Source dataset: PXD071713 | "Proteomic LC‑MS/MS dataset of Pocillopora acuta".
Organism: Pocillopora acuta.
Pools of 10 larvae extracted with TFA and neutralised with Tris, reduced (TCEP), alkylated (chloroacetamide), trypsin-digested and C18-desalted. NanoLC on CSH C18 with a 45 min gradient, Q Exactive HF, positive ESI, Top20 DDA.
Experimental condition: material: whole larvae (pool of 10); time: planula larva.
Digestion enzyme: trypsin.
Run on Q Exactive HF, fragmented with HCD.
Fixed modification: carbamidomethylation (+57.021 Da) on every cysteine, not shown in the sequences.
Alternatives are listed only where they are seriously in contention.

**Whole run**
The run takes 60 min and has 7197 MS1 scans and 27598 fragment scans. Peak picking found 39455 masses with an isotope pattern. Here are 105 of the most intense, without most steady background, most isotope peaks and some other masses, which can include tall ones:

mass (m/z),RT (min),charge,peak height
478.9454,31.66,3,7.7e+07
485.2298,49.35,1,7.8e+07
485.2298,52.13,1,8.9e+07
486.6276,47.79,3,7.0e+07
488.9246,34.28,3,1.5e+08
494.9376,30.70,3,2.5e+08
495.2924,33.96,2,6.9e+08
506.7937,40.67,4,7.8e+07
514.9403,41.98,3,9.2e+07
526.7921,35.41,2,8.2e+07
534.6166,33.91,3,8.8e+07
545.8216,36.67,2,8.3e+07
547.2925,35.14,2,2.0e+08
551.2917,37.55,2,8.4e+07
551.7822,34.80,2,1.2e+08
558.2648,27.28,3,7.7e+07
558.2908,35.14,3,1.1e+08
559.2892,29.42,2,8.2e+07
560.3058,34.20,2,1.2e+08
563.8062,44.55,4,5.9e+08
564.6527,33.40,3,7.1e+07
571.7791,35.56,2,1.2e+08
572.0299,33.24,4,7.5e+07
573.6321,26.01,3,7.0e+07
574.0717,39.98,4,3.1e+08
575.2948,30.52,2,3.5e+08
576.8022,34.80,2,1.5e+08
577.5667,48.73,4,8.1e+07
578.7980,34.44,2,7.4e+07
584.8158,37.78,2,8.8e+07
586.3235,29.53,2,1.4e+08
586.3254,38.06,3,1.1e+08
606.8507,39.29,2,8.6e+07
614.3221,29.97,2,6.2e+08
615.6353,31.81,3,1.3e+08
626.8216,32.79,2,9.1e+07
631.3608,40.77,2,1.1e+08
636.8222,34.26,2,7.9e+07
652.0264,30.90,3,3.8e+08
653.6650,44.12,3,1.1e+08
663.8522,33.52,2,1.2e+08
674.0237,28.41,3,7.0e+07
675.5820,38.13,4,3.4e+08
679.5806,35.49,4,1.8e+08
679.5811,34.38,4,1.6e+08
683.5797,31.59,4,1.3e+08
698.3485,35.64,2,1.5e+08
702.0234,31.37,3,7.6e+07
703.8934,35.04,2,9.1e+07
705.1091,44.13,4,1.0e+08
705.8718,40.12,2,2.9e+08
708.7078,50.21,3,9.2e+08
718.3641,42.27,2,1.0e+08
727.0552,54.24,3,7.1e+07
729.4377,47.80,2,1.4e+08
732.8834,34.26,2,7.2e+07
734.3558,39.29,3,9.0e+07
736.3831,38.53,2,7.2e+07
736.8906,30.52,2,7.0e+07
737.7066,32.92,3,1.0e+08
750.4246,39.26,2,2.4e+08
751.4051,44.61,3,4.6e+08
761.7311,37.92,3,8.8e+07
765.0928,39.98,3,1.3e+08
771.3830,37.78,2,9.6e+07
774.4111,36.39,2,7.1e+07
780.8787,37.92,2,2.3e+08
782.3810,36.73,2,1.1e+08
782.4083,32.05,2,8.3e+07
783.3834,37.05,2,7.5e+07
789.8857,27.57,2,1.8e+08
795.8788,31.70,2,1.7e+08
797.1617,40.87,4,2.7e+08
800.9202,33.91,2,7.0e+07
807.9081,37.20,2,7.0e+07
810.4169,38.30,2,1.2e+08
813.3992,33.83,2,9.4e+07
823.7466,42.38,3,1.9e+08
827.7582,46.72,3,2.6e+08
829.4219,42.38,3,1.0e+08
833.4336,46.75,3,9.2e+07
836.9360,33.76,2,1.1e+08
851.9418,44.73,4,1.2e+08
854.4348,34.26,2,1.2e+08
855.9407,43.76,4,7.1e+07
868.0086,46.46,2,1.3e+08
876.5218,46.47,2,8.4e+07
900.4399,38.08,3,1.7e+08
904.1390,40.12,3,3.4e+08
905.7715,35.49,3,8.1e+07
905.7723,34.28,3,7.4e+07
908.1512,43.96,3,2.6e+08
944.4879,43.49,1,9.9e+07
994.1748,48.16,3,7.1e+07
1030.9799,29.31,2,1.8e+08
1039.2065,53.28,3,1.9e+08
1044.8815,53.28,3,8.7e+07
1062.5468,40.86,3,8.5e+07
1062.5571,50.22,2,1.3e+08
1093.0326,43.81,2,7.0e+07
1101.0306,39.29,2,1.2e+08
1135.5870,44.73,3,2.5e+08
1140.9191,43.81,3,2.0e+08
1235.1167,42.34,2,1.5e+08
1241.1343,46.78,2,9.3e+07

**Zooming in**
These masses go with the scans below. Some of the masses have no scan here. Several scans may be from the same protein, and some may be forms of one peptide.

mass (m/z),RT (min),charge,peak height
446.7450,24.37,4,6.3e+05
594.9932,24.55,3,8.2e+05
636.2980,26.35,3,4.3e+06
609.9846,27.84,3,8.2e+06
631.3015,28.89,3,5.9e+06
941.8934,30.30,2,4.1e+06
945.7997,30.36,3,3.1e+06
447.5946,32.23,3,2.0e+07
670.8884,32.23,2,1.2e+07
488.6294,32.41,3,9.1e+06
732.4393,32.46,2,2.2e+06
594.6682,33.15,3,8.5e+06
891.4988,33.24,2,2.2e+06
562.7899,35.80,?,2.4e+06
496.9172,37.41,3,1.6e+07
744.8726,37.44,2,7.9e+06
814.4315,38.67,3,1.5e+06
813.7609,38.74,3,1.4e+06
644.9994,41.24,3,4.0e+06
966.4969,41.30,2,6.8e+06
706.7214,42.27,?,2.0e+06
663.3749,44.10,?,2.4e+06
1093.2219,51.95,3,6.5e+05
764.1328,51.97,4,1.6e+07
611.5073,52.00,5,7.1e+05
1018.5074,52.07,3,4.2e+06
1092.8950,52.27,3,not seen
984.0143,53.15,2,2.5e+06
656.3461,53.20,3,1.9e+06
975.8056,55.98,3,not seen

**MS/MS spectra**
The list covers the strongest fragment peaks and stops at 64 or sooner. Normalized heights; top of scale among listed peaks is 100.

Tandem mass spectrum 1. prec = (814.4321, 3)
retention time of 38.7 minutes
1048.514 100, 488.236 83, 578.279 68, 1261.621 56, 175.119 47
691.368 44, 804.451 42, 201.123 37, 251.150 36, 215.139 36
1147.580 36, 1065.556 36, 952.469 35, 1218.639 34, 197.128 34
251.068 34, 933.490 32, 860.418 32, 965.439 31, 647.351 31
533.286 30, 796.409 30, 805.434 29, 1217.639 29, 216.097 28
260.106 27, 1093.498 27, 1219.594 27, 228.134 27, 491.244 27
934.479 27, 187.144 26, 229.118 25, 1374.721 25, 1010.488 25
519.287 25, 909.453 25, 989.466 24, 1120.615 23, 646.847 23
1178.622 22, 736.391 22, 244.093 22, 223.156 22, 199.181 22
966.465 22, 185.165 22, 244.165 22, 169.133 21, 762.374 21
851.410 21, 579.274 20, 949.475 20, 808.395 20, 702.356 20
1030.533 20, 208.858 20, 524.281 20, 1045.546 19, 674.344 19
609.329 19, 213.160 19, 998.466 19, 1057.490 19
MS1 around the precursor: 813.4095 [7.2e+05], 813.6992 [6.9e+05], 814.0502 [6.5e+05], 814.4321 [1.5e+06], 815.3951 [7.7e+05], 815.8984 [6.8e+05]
Identified fragments: 201.123 int. IS, 216.097 int. TN, 223.156 a2, 228.134 int. LN, 229.118 int. VE, 244.093 int. NE, 251.150 b2, 491.244 y4, 524.281 b9-H2O 2+, 533.286 b9 2+, 578.279 y5, 646.847 b11 2+, 647.351 b11 2+ isotope, 674.344 y6-NH3, 691.368 y6, 736.391 b6, 804.451 y7, 805.434 b7-H2O, 933.490 y8, 934.479 b8-H2O, 952.469 b8, 1030.533 y18 2+, 1048.514 y9, 1065.556 b9, 1147.580 y10, 1178.622 b10, 1261.621 y11, 1374.721 y12
Putative IDs: {"HLEKVESELLNVDELISTNEK isolated at M+2": "secure, 99%"}

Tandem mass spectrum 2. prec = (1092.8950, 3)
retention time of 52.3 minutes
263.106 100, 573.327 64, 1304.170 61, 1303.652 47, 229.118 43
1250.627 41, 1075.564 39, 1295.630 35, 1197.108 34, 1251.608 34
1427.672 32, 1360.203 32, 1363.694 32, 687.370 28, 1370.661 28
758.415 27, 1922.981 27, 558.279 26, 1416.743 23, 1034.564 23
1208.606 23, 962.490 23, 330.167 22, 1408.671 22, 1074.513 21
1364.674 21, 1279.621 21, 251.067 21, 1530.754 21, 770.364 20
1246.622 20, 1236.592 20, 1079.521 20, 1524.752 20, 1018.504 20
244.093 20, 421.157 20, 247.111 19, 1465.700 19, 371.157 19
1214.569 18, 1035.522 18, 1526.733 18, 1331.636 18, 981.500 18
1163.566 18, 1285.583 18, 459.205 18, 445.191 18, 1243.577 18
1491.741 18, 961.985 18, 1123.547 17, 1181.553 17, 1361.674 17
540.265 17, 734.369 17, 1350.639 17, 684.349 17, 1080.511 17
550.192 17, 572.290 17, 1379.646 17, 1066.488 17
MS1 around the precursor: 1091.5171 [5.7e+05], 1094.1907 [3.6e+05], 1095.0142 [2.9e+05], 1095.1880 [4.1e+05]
Identified fragments: 229.118 b2, 330.167 int. SEL, 445.191 b4, 459.205 int. ESEL, 540.265 b5-H2O, 558.279 b5, 573.327 y5, 687.370 y6, 758.415 y7, 961.985 y17 2+, 962.490 y17 2+ isotope, 981.500 b9-H2O, 1034.564 y9, 1197.108 y21 2+, 1246.622 y22 2+, 1250.627 y11, 1251.608 b22-NH3 2+, 1303.652 y23 2+, 1360.203 y24 2+, 1363.694 y12, 1416.743 y25 2+, 1524.752 b14-H2O, 1922.981 y17
Putative IDs: {"VESELLNVDELISTNEKLSEYLANPTLDK": "probable, 90%"}

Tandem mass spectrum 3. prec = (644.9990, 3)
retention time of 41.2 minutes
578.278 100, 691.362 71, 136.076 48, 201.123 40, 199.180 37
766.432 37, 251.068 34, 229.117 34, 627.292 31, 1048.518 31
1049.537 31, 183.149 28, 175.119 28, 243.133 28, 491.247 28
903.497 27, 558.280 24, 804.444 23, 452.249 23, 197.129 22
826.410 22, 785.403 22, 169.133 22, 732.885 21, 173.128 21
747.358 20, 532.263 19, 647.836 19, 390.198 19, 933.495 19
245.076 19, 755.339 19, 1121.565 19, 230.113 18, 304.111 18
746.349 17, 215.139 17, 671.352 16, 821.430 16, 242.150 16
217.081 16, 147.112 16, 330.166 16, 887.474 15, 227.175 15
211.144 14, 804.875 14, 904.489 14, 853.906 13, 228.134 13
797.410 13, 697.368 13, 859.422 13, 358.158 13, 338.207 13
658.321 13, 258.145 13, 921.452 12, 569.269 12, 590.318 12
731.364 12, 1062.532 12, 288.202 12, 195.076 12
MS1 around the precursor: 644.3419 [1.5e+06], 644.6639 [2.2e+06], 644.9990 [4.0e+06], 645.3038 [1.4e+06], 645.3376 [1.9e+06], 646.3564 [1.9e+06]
Identified fragments: 147.112 y1, 201.123 a2, 229.117 b2, 258.145 y2-H2O, 330.166 int. SEL, 358.158 int. DEL, 390.198 y3, 491.247 y4, 558.280 b5, 578.278 y5, 671.352 b6, 691.362 y6, 785.403 b7, 804.444 y7, 933.495 y8, 1048.518 y9
Putative IDs: {"VESELLNVDELISTNEK isolated at M+1": "secure, 99%"}

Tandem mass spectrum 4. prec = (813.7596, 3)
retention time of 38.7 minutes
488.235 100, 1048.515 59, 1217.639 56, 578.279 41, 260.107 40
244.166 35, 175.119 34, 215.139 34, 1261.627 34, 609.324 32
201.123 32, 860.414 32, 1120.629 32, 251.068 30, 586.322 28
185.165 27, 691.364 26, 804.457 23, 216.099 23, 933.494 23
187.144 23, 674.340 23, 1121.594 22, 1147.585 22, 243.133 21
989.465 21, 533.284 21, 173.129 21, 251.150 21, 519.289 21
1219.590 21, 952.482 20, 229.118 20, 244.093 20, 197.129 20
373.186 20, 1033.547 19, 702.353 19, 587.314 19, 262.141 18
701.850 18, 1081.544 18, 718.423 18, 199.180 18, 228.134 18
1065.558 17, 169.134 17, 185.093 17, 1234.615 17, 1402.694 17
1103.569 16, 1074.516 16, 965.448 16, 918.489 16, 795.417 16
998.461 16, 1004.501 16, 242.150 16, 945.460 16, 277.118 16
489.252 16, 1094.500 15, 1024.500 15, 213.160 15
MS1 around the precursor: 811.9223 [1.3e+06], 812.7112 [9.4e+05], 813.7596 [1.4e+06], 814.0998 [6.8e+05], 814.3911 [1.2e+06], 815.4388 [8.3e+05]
Identified fragments: 251.150 b2, 533.284 b9 2+, 578.279 y5, 674.340 y6-NH3, 691.364 y6, 804.457 y7, 933.494 y8, 952.482 b8, 1048.515 y9, 1065.558 b9, 1147.585 y10, 1261.627 y11
Putative IDs: {"HLEKVESELLNVDELISTNEK": "secure, 99%"}

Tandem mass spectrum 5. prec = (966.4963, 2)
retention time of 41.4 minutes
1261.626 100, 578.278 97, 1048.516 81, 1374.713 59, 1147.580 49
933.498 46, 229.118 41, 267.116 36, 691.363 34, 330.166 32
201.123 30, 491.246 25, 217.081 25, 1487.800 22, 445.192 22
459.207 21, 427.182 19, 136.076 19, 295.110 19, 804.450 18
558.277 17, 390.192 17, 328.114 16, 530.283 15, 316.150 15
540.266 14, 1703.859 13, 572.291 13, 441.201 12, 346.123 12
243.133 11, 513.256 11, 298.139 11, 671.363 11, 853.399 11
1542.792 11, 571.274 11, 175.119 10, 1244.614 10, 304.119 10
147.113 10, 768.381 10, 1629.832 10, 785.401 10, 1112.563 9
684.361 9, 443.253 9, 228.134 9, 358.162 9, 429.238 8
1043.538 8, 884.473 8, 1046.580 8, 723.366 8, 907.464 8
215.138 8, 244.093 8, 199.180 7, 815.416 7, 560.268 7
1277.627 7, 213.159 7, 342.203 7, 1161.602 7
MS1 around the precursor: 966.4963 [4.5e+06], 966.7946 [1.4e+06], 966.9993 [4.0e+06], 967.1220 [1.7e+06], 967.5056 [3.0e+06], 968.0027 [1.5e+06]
Compared with scan 4, the neutral mass is about 507.28 Da lighter. The peaks in common include that scan's y5, y6, y7, y8, y9, y10 and y11. Moved by the same mass: scan 4's b8 to 445.192 (b4 here), b9 to 558.277 (b5 here).
Identified fragments: 147.113 y1, 201.123 a2, 215.138 int. EL-CO, 217.081 int. ES, 228.134 int. LN, 229.118 b2, 243.133 int. EL, 244.093 int. NE, 298.139 b3-H2O, 316.150 b3, 328.114 int. ESE-H2O, 330.166 int. SEL, 346.123 int. ESE, 358.162 int. DEL, 390.192 y3, 427.182 b4-H2O, 443.253 int. SELL, 445.192 b4, 459.207 int. ESEL, 491.246 y4, 530.283 a5, 540.266 b5-H2O, 558.277 b5, 560.268 y5-H2O, 578.278 y5, 671.363 b6, 691.363 y6, 768.381 b7-NH3, 785.401 b7, 804.450 y7, 884.473 b8, 933.498 y8, 1048.516 y9, 1147.580 y10, 1244.614 y11-NH3, 1261.626 y11, 1374.713 y12, 1487.800 y13, 1542.792 b14, 1703.859 y15
Putative IDs: {"VESELLNVDELISTNEK": "secure, 99%"}

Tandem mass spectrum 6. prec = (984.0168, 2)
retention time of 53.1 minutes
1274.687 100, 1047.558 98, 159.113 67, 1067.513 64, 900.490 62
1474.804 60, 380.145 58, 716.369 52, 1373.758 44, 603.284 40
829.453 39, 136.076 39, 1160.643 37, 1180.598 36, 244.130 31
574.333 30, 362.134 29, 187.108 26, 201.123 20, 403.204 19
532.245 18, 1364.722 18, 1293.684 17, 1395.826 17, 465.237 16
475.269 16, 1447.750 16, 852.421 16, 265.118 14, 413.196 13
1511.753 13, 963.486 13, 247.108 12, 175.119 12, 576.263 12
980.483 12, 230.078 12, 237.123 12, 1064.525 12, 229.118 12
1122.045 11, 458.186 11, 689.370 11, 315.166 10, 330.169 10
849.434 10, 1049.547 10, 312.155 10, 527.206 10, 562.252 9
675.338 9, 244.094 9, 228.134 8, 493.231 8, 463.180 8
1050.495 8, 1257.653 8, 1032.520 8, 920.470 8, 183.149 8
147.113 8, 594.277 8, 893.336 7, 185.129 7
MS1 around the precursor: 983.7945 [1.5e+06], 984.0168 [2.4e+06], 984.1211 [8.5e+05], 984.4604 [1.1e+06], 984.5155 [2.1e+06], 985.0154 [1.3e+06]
Identified fragments: 136.076 Y immonium, 175.119 y1, 185.129 int. AI, 201.123 int. TV, 228.134 int. NL, 229.118 int. DI, 237.123 a2, 244.094 int. EN, 247.108 b2-H2O, 265.118 b2, 312.155 int. TDI-H2O, 330.169 int. TDI, 362.134 b3-H2O, 380.145 b3, 403.204 y3, 465.237 a4, 493.231 b4, 532.245 y4, 576.263 b5-H2O, 594.277 b5, 603.284 y5, 675.338 b6-H2O, 716.369 y6, 829.453 y7, 900.490 y8, 920.470 b8, 1047.558 y9, 1160.643 y10, 1257.653 y11-NH3, 1274.687 y11, 1373.758 y12, 1474.804 y13
Putative IDs: {"YTDITVNLFAILAENNR": "secure, 99%"}
Probable second peptide in the scan: SVGADNYDAMLDSVM[Oxidation]ALISQYDVGRDK/3 at m/z 983.78, with 147.113 y1, 187.108 b2, 244.130 b3, 315.166 b4, 574.333 y5, 852.421 y7, 980.483 y8, 1067.513 y9, 1180.598 y10, 1293.684 y11, 1364.722 y12, 1511.753 y13

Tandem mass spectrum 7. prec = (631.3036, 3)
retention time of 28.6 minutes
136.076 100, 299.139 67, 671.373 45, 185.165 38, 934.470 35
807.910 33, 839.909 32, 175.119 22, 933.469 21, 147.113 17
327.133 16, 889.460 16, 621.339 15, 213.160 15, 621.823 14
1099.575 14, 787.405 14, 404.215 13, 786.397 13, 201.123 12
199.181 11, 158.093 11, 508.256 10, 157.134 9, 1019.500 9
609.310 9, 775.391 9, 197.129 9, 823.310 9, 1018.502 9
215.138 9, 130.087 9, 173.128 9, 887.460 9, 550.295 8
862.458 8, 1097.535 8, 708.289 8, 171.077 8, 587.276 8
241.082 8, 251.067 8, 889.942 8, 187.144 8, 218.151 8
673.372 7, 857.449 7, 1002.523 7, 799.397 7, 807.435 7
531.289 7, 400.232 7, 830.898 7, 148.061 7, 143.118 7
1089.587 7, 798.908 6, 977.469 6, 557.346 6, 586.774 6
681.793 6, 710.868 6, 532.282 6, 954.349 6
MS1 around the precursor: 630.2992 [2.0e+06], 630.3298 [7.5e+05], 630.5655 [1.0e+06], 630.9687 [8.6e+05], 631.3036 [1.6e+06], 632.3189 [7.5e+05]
Identified fragments: 158.093 y1-NH3, 175.119 y1, 708.289 y6, 823.310 y7, 954.349 y8
Putative IDs: {"IKVDGPVVEMDGDEMTR isolated at M+1": "uncertain, 60%"}

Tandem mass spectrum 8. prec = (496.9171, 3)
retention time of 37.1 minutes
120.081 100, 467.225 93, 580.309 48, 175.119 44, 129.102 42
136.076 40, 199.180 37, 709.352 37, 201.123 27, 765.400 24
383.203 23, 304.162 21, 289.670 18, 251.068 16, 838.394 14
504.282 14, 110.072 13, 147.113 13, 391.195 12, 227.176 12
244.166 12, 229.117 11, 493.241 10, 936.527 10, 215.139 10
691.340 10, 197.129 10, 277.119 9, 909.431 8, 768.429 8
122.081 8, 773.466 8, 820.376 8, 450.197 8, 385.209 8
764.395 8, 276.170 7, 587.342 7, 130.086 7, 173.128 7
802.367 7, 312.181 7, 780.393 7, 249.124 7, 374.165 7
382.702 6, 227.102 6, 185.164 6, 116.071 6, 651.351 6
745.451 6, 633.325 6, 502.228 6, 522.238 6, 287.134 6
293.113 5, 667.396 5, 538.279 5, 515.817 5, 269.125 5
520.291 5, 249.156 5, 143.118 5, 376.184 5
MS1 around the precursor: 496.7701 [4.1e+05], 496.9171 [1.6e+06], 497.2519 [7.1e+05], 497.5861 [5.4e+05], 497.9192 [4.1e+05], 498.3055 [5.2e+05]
Identified fragments: 120.081 F immonium, 136.076 Y immonium, 175.119 y1, 201.123 int. DI-CO, 229.117 int. DI, 249.124 int. FE-CO, 276.170 b2, 277.119 int. FE, 287.134 y2-NH3, 293.113 int. YE, 304.162 y2, 376.184 int. DIF, 391.195 b3, 450.197 y3-NH3, 467.225 y3, 504.282 b4, 580.309 y4, 651.351 b5, 691.340 y5-H2O, 709.352 y5, 780.393 b6, 820.376 y6-H2O, 838.394 y6, 909.431 b7
Putative IDs: {"FKDIFEEIYER": "secure, 98%"}

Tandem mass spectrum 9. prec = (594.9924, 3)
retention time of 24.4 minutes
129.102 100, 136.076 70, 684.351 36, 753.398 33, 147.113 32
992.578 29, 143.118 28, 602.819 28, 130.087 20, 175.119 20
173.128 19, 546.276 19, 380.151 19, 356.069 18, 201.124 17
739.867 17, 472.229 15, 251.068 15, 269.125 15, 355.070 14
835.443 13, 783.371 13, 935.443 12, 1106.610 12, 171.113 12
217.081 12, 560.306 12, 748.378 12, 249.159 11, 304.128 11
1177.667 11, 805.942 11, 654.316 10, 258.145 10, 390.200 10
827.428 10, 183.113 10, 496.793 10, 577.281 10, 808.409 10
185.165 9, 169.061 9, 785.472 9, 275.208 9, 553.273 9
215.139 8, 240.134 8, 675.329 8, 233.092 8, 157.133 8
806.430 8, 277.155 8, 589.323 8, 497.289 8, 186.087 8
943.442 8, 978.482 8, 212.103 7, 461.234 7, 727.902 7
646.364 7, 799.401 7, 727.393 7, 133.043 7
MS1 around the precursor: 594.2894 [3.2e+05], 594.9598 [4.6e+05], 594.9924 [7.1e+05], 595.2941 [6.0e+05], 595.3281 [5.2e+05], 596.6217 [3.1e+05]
Identified fragments: 129.102 y1-H2O, 130.087 y1-NH3, 136.076 Y immonium, 147.113 y1, 173.128 a2, 183.113 b2-H2O, 201.124 b2, 275.208 y2, 496.793 y8 2+, 835.443 y14 2+, 992.578 y8, 1177.667 y10
Putative IDs: {"LSEYLANPTLDKYKK": "secure, 99%"}
Probable second peptide in the scan: EGTQYLRPYDVANEK/3 at m/z 594.96, with 390.200 y3, 461.234 y4, 560.306 y5, 675.329 y6, 935.443 y8

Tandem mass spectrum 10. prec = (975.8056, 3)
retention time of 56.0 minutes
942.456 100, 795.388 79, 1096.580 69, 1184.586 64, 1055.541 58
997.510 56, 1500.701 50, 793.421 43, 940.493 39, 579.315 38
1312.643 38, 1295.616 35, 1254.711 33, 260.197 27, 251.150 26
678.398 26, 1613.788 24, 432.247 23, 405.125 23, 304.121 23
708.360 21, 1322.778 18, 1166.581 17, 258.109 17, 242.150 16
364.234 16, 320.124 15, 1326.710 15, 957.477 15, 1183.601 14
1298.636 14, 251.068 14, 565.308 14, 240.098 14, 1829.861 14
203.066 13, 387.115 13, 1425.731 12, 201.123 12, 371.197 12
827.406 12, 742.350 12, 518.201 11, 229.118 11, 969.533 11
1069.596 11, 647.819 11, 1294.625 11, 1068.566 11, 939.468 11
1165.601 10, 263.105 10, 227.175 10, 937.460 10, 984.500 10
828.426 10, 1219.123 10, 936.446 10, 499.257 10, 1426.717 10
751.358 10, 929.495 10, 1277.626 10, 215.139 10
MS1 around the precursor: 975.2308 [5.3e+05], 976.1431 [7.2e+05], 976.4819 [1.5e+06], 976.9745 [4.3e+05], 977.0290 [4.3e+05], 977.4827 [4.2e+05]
Identified fragments: 201.123 int. IS, 203.066 int. SD, 229.118 int. LD, 240.098 int. QE-H2O, 242.150 int. IQ, 251.150 b2, 258.109 int. QE, 260.197 y2, 263.105 int. DF, 320.124 int. DFG, 364.234 b3, 405.125 int. SDSD, 432.247 y4, 499.257 b9 2+, 565.308 b5, 579.315 y5, 647.819 y11-H2O 2+, 678.398 b6, 708.360 y6, 793.421 b7, 795.388 y7, 940.493 b8, 942.456 y8, 997.510 b9, 1055.541 y9, 1096.580 b10, 1165.601 b11-H2O, 1166.581 b11-NH3, 1183.601 b11, 1184.586 y10, 1294.625 y11-H2O, 1295.616 y11-NH3, 1298.636 b12, 1312.643 y11, 1425.731 y12, 1500.701 b14, 1613.788 b15, 1829.861 y16
Putative IDs: {"LHISNLDFGVSDSDIQELFSEFGDLK": "secure, 99%"}

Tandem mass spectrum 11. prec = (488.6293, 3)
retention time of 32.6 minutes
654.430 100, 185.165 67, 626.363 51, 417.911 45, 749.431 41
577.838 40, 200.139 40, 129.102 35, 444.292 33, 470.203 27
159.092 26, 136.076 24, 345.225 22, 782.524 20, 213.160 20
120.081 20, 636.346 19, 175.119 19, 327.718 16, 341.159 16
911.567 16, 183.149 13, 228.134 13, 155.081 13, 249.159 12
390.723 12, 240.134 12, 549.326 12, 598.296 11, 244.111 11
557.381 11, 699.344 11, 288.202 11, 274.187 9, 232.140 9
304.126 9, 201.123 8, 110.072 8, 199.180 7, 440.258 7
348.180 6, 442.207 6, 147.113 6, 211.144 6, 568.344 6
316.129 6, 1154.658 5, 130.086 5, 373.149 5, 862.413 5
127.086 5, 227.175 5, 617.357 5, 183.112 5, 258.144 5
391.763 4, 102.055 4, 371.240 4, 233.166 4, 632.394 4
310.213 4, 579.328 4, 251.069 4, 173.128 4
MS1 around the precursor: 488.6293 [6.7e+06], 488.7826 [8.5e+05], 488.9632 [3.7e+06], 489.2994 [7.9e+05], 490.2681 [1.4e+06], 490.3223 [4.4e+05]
Identified fragments: 102.055 E immonium, 127.086 int. PG-CO, 155.081 int. PG, 159.092 W immonium, 175.119 y1, 183.149 int. PI-CO, 185.165 a2, 211.144 int. PI, 213.160 b2, 232.140 y2, 240.134 int. EK-H2O, 258.144 int. EK, 310.213 b3, 316.129 int. WE, 327.718 y6 2+, 341.159 int. PGW, 345.225 y3, 373.149 int. GWE, 391.763 y7 2+, 417.911 y11 3+, 444.292 y4, 470.203 int. PGWE, 549.326 y9 2+, 557.381 y5, 577.838 y10 2+, 598.296 int. PGWEK, 617.357 y11-H2O 2+, 626.363 y11 2+, 654.430 y6, 782.524 y7, 911.567 y8, 1154.658 y10
Putative IDs: {"LVPGWEKPIVIGR": "secure, 99%"}

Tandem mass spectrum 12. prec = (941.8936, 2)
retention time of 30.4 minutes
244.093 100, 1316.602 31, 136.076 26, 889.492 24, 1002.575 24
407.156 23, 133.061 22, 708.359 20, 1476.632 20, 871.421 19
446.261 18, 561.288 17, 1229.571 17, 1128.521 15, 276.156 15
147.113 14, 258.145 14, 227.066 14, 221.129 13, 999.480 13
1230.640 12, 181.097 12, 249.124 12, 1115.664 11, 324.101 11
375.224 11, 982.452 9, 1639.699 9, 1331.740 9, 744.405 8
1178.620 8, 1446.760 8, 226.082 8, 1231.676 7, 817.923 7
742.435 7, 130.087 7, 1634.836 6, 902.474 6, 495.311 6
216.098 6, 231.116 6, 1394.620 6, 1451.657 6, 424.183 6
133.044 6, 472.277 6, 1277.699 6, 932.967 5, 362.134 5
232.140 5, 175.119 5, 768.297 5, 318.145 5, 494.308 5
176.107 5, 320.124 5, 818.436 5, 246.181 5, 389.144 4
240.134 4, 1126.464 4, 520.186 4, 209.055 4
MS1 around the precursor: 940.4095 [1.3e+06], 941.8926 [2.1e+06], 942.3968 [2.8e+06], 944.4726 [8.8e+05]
Identified fragments: 130.087 y1-NH3, 133.044 C(cam) immonium, 136.076 Y immonium, 147.113 y1, 216.098 a2, 226.082 b2-H2O, 227.066 b2-NH3, 244.093 b2, 258.145 y2-H2O, 276.156 y2, 324.101 int. YC, 375.224 y3, 389.144 b3-H2O, 407.156 b3, 446.261 y4, 561.288 y5, 708.359 y6, 871.421 y7, 982.452 y8-NH3, 999.480 y8, 1128.521 y9, 1229.571 y10, 1316.602 y11, 1476.632 y12, 1639.699 y13
Putative IDs: {"DQYCSTEQYFDAVEK": "secure, 99%"}
Probable second peptide in the scan: FTSTDTDIIFNRPEVK/2 at m/z 941.98, with 246.181 y2, 249.124 b2, 472.277 y4, 889.492 y7, 1002.575 y8, 1115.664 y9, 1331.740 y11, 1446.760 y12, 1634.836 y14

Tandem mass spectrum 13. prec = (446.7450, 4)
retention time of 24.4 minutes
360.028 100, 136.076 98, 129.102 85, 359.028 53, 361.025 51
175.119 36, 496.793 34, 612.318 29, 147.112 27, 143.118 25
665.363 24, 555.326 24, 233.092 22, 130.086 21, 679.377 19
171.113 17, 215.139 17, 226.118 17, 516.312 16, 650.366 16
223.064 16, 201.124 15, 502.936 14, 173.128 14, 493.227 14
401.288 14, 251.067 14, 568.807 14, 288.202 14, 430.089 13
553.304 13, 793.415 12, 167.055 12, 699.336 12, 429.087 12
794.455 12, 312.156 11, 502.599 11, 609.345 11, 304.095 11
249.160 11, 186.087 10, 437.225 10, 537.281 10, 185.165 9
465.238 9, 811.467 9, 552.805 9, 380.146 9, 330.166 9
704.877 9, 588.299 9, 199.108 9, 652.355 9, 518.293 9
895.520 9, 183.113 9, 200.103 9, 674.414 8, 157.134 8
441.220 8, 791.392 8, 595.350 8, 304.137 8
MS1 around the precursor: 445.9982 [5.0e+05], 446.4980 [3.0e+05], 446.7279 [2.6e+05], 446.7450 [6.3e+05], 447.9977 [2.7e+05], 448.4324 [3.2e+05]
Identified fragments: 129.102 y1-H2O, 130.086 y1-NH3, 136.076 Y immonium, 147.112 y1, 173.128 a2, 183.113 b2-H2O, 201.124 b2, 312.156 b3-H2O, 330.166 b3, 380.146 int. SEY, 493.227 b4, 496.793 y8 2+, 588.299 b5-H2O, 791.392 b7, 895.520 y7
Putative IDs: {"LSEYLANPTLDKYKK isolated at M+1": "favoured, 80%"}

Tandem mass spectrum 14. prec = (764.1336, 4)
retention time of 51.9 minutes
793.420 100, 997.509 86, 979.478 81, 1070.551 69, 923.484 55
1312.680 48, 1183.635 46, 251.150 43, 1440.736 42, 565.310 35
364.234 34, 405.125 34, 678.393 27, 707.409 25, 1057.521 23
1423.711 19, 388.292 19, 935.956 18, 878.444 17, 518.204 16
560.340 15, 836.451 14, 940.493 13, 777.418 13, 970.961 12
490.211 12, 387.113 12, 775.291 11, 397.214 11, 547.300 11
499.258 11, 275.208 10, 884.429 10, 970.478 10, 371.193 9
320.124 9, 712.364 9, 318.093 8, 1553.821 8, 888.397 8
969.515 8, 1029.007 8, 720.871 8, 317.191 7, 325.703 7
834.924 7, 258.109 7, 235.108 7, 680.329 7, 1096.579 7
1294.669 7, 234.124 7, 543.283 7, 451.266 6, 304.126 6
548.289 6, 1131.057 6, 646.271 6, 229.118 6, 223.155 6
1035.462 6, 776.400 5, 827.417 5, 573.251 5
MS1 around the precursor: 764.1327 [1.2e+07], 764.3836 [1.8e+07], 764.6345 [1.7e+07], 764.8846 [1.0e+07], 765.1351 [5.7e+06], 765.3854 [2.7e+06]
Relative to scan 10, the neutral mass is about 128.11 Da heavier. Recurring here: that scan's b3, b5, b6, b7, b8, b9, b9 2+ and b10. Moved by the same mass: scan 10's y5 to 707.409 (y6 here), y6 to 836.451 (y7 here), y7 to 923.484 (y8 here), y8 to 1070.551 (y9 here), y9 to 1183.635 (y10 here).
Identified fragments: 223.155 a2, 229.118 int. LD, 235.108 int. FS, 251.150 b2, 258.109 int. QE, 275.208 y2, 318.093 int. DSD, 320.124 int. DFG, 364.234 b3, 371.193 int. IQE, 388.292 y3, 397.214 b7 2+, 405.125 int. SDSD, 451.266 b4, 499.258 b9 2+, 547.300 b5-H2O, 560.340 y5, 565.310 b5, 678.393 b6, 707.409 y6, 712.364 y12-NH3 2+, 720.871 y12 2+, 776.400 b7-NH3, 777.418 y13 2+, 793.420 b7, 834.924 y14 2+, 836.451 y7, 878.444 y15 2+, 923.484 y8, 940.493 b8, 969.515 a9, 970.961 y17-NH3 2+, 979.478 y17 2+, 997.509 b9, 1029.007 y18 2+, 1057.521 y19 2+, 1070.551 y9, 1096.579 b10, 1131.057 y20 2+, 1183.635 y10, 1294.669 y11-H2O, 1312.680 y11, 1423.711 y12-NH3, 1440.736 y12, 1553.821 y13
Putative IDs: {"LHISNLDFGVSDSDIQELFSEFGDLKK": "secure, 99%"}

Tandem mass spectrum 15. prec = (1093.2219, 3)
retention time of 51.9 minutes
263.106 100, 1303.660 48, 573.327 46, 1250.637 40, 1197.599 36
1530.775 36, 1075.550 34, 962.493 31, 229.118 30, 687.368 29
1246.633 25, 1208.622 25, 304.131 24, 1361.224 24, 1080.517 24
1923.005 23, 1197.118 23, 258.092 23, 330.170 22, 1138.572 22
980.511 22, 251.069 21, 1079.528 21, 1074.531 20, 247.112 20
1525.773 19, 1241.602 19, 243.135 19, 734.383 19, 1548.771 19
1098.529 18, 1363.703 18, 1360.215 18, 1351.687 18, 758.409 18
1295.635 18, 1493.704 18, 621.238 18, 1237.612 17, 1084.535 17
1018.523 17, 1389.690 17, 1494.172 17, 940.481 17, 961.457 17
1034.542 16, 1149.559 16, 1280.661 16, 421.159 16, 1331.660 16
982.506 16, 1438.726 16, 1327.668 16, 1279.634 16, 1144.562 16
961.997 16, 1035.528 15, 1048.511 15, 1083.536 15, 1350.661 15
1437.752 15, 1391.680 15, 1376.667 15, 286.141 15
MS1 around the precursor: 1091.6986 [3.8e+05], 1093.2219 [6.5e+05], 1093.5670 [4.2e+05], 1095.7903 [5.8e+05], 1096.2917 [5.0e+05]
Identified fragments: 229.118 b2, 573.327 y5, 687.368 y6, 758.409 y7, 961.997 y17 2+, 962.493 y17 2+ isotope, 1018.523 y18 2+, 1034.542 y9, 1197.118 y21 2+, 1237.612 y22-H2O 2+, 1241.602 b11, 1246.633 y22 2+, 1250.637 y11, 1295.635 b23 2+, 1303.660 y23 2+, 1351.687 y24-NH3 2+, 1360.215 y24 2+, 1363.703 y12, 1525.773 b14-NH3, 1923.005 y17
Putative IDs: {"VESELLNVDELISTNEKLSEYLANPTLDK isolated at M+1": "probable, 85%"}

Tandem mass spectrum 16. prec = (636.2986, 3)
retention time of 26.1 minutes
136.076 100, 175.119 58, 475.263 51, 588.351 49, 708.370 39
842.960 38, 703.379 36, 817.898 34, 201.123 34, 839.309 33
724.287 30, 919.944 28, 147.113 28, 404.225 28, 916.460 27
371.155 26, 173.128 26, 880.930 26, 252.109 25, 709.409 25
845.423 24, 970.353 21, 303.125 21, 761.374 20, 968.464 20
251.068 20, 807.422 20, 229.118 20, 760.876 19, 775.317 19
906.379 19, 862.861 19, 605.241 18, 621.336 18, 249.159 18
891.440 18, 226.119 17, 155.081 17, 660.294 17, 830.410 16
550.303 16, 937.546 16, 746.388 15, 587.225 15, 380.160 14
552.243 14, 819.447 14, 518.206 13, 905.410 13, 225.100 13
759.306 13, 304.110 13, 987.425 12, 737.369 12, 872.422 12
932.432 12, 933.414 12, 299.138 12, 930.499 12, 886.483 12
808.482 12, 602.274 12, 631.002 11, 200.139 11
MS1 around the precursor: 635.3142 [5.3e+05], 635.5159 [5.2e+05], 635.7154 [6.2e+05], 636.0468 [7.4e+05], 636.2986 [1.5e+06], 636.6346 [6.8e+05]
Identified fragments: 175.119 y1, 552.243 y4, 660.294 y6-CH4SO, 709.409 b7, 724.287 y6, 775.317 y14-NH3 2+, 808.482 b8, 839.309 y7, 937.546 b9, 970.353 y8
Putative IDs: {"IKVDGPVVEMDGDEM[Oxidation]TR": "probable, 90%"}
Probable second peptide in the scan: HNHESPGFNGDRFDNLDLATQR/4 at m/z 635.80, with 252.109 b2, 518.206 b4, 605.241 b5, 759.306 b7, 906.379 b8, 930.499 y8

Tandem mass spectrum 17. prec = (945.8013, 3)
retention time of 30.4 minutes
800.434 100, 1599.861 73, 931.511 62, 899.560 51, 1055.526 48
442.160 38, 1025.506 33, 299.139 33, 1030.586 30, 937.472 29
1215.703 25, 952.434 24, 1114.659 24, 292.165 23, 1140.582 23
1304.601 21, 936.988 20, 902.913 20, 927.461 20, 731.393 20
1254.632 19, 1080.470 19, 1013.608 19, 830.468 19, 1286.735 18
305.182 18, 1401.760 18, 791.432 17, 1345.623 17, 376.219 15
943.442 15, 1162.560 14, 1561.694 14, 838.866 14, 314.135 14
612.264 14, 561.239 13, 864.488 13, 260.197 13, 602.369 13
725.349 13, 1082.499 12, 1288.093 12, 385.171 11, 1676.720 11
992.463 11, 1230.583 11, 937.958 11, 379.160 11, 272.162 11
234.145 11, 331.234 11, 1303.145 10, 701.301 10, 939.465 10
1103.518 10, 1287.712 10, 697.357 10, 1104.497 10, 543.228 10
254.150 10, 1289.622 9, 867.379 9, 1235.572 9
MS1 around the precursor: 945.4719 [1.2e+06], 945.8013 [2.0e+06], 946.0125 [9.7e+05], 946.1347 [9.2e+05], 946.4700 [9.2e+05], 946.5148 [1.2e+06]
Identified fragments: 260.197 y2, 299.139 a2, 331.234 y3, 442.160 b3, 612.264 b5, 697.357 a6, 725.349 b6, 731.393 y7, 830.468 y8, 838.866 b14 2+, 902.913 b15 2+, 931.511 y9, 939.465 prec-H2O 3+, 943.442 b16-H2O 2+, 952.434 b16 2+, 1030.586 y10, 1055.526 y19 2+, 1140.582 y21 2+, 1230.583 b10, 1254.632 y23 2+, 1288.093 b23 2+, 1345.623 b11, 1561.694 b13, 1676.720 b14
Putative IDs: {"YYDLGLPHRDDTDDKVTVEAAEAIK isolated at M+1": "secure, 99%"}

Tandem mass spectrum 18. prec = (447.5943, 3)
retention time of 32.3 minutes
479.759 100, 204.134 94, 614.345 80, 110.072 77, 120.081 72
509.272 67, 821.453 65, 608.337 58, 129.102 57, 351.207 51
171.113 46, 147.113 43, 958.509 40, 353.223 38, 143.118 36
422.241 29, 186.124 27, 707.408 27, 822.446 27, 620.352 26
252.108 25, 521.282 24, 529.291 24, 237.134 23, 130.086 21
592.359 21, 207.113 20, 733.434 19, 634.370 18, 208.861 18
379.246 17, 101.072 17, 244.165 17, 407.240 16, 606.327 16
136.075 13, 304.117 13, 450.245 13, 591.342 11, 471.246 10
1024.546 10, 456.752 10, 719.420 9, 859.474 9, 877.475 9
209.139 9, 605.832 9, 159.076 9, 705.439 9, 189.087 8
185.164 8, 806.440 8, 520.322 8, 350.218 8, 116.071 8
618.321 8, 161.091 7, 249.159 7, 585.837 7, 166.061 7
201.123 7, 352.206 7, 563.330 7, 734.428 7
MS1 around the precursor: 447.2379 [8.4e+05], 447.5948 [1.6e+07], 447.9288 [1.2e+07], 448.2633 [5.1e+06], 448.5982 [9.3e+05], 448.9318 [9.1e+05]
Identified fragments: 110.072 H immonium, 120.081 F immonium, 129.102 y1-H2O, 130.086 y1-NH3, 143.118 a2, 147.113 y1, 159.076 int. SA, 171.113 b2, 186.124 y2-H2O, 204.134 y2, 209.139 int. VH-CO, 237.134 int. VH, 252.108 int. HN, 350.218 int. LVH, 351.207 y3, 407.240 int. GLVH, 422.241 y4, 450.245 int. VHNV, 471.246 y9-NH3 2+, 479.759 y9 2+, 509.272 y5, 520.322 b5, 529.291 y10 2+, 585.837 y11 2+, 605.832 y12-NH3 2+, 608.337 y6, 614.345 y12 2+, 634.370 b6, 705.439 a7, 707.408 y7, 733.434 b7, 821.453 y8, 958.509 y9
Putative IDs: {"LGLVHNVVSAFGK": "secure, 99%"}

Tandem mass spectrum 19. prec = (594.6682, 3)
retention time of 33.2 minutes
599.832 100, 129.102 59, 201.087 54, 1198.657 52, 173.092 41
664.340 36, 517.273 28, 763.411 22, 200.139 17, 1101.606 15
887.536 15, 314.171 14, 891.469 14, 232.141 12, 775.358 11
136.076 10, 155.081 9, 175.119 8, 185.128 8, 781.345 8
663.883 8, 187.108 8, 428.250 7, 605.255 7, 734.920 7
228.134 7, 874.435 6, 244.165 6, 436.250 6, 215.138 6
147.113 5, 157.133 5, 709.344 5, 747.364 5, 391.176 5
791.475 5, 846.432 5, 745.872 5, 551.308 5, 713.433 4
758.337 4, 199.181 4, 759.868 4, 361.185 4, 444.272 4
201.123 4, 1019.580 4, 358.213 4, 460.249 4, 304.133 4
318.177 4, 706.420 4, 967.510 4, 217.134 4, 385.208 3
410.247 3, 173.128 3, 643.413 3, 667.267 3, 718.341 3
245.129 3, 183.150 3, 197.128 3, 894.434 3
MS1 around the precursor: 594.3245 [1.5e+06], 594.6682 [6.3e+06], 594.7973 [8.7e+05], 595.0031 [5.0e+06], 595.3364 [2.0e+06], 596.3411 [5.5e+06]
Identified fragments: 157.133 int. LA-CO, 173.092 a2, 175.119 y1, 185.128 int. LA, 200.139 int. AK, 201.087 b2, 228.134 int. QV, 232.141 y2, 314.171 b3, 361.185 y3, 385.208 b4, 460.249 y4, 517.273 y5, 551.308 y10 2+, 599.832 y11 2+, 663.883 y12 2+, 664.340 y6, 734.920 y14 2+, 763.411 y7, 874.435 y8-NH3, 891.469 y8, 1019.580 b10, 1101.606 y10, 1198.657 y11
Putative IDs: {"AELAAKPPIQVFGVEGR": "secure, 99%"}

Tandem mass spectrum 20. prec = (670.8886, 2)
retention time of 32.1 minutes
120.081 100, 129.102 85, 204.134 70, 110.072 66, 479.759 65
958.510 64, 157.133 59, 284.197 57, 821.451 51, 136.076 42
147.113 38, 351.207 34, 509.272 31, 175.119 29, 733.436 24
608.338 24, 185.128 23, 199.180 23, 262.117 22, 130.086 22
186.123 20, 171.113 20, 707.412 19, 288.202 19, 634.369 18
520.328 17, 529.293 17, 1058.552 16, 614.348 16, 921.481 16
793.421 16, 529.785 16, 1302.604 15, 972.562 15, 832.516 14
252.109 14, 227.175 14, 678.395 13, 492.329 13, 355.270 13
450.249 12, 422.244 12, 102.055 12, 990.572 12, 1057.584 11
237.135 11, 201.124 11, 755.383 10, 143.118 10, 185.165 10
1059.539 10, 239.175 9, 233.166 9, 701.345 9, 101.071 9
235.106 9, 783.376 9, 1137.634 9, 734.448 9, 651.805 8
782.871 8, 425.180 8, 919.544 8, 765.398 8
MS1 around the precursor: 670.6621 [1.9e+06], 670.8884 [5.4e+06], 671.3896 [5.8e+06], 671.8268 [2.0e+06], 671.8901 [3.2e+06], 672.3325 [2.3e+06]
The same neutral mass as scan 18, at another charge and at about the same time. Shared peaks include scan 18's y5, y6, y7, y8, y9, y9 2+, y10 2+ and y12 2+.
Identified fragments: 110.072 H immonium, 120.081 F immonium, 129.102 y1-H2O, 130.086 y1-NH3, 143.118 a2, 147.113 y1, 171.113 b2, 186.123 y2-H2O, 204.134 y2, 237.135 int. VH, 252.109 int. HN, 284.197 b3, 351.207 y3, 422.244 y4, 450.249 int. VHNV, 479.759 y9 2+, 492.329 a5, 509.272 y5, 520.328 b5, 529.293 y10 2+, 608.338 y6, 614.348 y12 2+, 634.369 b6, 707.412 y7, 733.436 b7, 821.451 y8, 832.516 b8, 919.544 b9, 958.510 y9, 972.562 b10-H2O, 990.572 b10, 1057.584 y10, 1137.634 b11
Putative IDs: {"LGLVHNVVSAFGK": "secure, 99%"}
Probable second peptide in the scan: AIFNYVDEHQDLYVQR/3 at m/z 670.66, with 175.119 y1, 185.128 b2, 678.395 y5, 793.421 y6, 921.481 y7, 1302.604 y10

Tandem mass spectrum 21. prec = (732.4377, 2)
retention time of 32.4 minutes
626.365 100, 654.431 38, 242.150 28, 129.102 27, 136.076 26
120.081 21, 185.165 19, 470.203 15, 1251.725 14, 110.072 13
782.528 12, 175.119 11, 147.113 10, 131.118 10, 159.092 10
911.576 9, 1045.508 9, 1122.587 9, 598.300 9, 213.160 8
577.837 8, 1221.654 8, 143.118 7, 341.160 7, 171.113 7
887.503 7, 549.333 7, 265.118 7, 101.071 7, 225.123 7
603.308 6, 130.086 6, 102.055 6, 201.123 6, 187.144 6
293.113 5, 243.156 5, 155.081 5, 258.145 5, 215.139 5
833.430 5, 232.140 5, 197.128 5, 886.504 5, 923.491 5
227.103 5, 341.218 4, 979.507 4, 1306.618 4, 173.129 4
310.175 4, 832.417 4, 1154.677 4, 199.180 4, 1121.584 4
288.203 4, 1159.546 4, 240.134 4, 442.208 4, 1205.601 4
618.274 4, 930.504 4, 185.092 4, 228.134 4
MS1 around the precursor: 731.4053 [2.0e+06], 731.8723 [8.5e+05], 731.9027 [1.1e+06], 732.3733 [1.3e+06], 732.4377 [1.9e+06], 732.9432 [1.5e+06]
The same neutral mass as scan 11, in a different charge state and at about the same time. The peaks in common include scan 11's y2, y6, y7, y8, y9 2+, y10, y10 2+ and y11 2+.
Identified fragments: 102.055 E immonium, 159.092 W immonium, 175.119 y1, 185.165 a2, 213.160 b2, 232.140 y2, 341.160 int. PGW, 470.203 int. PGWE, 549.333 y9 2+, 577.837 y10 2+, 598.300 int. PGWEK, 626.365 y11 2+, 654.431 y6, 782.528 y7, 911.576 y8, 1154.677 y10, 1251.725 y11
Putative IDs: {"LVPGWEKPIVIGR": "secure, 99%"}

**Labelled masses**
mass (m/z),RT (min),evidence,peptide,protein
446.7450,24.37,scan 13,LSEYLANPTLDKYKK isolated at M+1 (uncertain),"ATP synthase peripheral stalk subunit OSCP, mitochondrial (A0A3M6V1H2), if the peptide is right"
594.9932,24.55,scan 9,LSEYLANPTLDKYKK,"ATP synthase peripheral stalk subunit OSCP, mitochondrial (A0A3M6V1H2)"
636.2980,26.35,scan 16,IKVDGPVVEMDGDEM[Oxidation]TR,Isocitrate dehydrogenase [NADP] (A0A3M6TUZ8)
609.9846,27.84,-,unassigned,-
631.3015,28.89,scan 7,IKVDGPVVEMDGDEMTR isolated at M+1 (uncertain),"Isocitrate dehydrogenase [NADP] (A0A3M6TUZ8), if the peptide is right"
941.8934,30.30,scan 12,DQYCSTEQYFDAVEK,Isocitrate dehydrogenase [NADP] (A0A3M6TUZ8)
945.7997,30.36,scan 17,YYDLGLPHRDDTDDKVTVEAAEAIK isolated at M+1,Isocitrate dehydrogenase [NADP] (A0A3M6TUZ8)
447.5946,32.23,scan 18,LGLVHNVVSAFGK,"ATP synthase peripheral stalk subunit OSCP, mitochondrial (A0A3M6V1H2)"
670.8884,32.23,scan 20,LGLVHNVVSAFGK,"ATP synthase peripheral stalk subunit OSCP, mitochondrial (A0A3M6V1H2)"
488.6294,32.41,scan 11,LVPGWEKPIVIGR,Isocitrate dehydrogenase [NADP] (A0A3M6TUZ8)
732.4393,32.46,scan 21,LVPGWEKPIVIGR,Isocitrate dehydrogenase [NADP] (A0A3M6TUZ8)
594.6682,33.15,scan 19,AELAAKPPIQVFGVEGR,"ATP synthase peripheral stalk subunit OSCP, mitochondrial (A0A3M6V1H2)"
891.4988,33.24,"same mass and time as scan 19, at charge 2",AELAAKPPIQVFGVEGR,"ATP synthase peripheral stalk subunit OSCP, mitochondrial (A0A3M6V1H2)"
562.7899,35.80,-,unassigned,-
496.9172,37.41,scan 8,FKDIFEEIYER,Isocitrate dehydrogenase [NADP] (A0A3M6TUZ8)
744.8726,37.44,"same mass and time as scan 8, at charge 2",FKDIFEEIYER,Isocitrate dehydrogenase [NADP] (A0A3M6TUZ8)
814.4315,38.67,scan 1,HLEKVESELLNVDELISTNEK isolated at M+2,"ATP synthase peripheral stalk subunit OSCP, mitochondrial (A0A3M6V1H2)"
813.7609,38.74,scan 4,HLEKVESELLNVDELISTNEK,"ATP synthase peripheral stalk subunit OSCP, mitochondrial (A0A3M6V1H2)"
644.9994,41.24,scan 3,VESELLNVDELISTNEK isolated at M+1,"ATP synthase peripheral stalk subunit OSCP, mitochondrial (A0A3M6V1H2)"
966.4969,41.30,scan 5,VESELLNVDELISTNEK,"ATP synthase peripheral stalk subunit OSCP, mitochondrial (A0A3M6V1H2)"
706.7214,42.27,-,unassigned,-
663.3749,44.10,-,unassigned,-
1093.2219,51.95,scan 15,VESELLNVDELISTNEKLSEYLANPTLDK isolated at M+1,"ATP synthase peripheral stalk subunit OSCP, mitochondrial (A0A3M6V1H2)"
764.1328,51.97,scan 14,LHISNLDFGVSDSDIQELFSEFGDLKK,RRM domain-containing protein (A0AAU9X6E0)
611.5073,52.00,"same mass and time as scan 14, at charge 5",LHISNLDFGVSDSDIQELFSEFGDLKK,RRM domain-containing protein (A0AAU9X6E0)
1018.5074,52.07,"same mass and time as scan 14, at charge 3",LHISNLDFGVSDSDIQELFSEFGDLKK,RRM domain-containing protein (A0AAU9X6E0)
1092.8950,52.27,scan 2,VESELLNVDELISTNEKLSEYLANPTLDK,"ATP synthase peripheral stalk subunit OSCP, mitochondrial (A0A3M6V1H2)"
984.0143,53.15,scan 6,YTDITVNLFAILAENNR,"ATP synthase peripheral stalk subunit OSCP, mitochondrial (A0A3M6V1H2)"
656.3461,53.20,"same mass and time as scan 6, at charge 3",YTDITVNLFAILAENNR,"ATP synthase peripheral stalk subunit OSCP, mitochondrial (A0A3M6V1H2)"
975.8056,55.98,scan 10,LHISNLDFGVSDSDIQELFSEFGDLK,RRM domain-containing protein (A0AAU9X6E0)

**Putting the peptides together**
- Scans 1, 2, 3, 4, 5, 6, 9, 15, 18, 19 and 20: 7 peptides of ATP synthase peripheral stalk subunit OSCP, mitochondrial (pdam_00007321, A0A3M6V1H2, Pocillopora damicornis). These scans cover residues 29-45, 59-94 and 107-136 of its 219 residues. Scan 13 may belong here too.
- Scans 8, 11, 12, 16, 17 and 21: 5 peptides of Isocitrate dehydrogenase [NADP] (pdam_00014030, A0A3M6TUZ8, Pocillopora damicornis). These scans cover residues 45-61, 82-106, 161-173, 264-274 and 382-396 of its 406 residues. Scan 7 may belong here too.
- Scans 10 and 14: 2 peptides of RRM domain-containing protein (PMEA_00018001, A0AAU9X6E0, Pocillopora meandrina). These scans cover residues 94-120 of its 246 residues.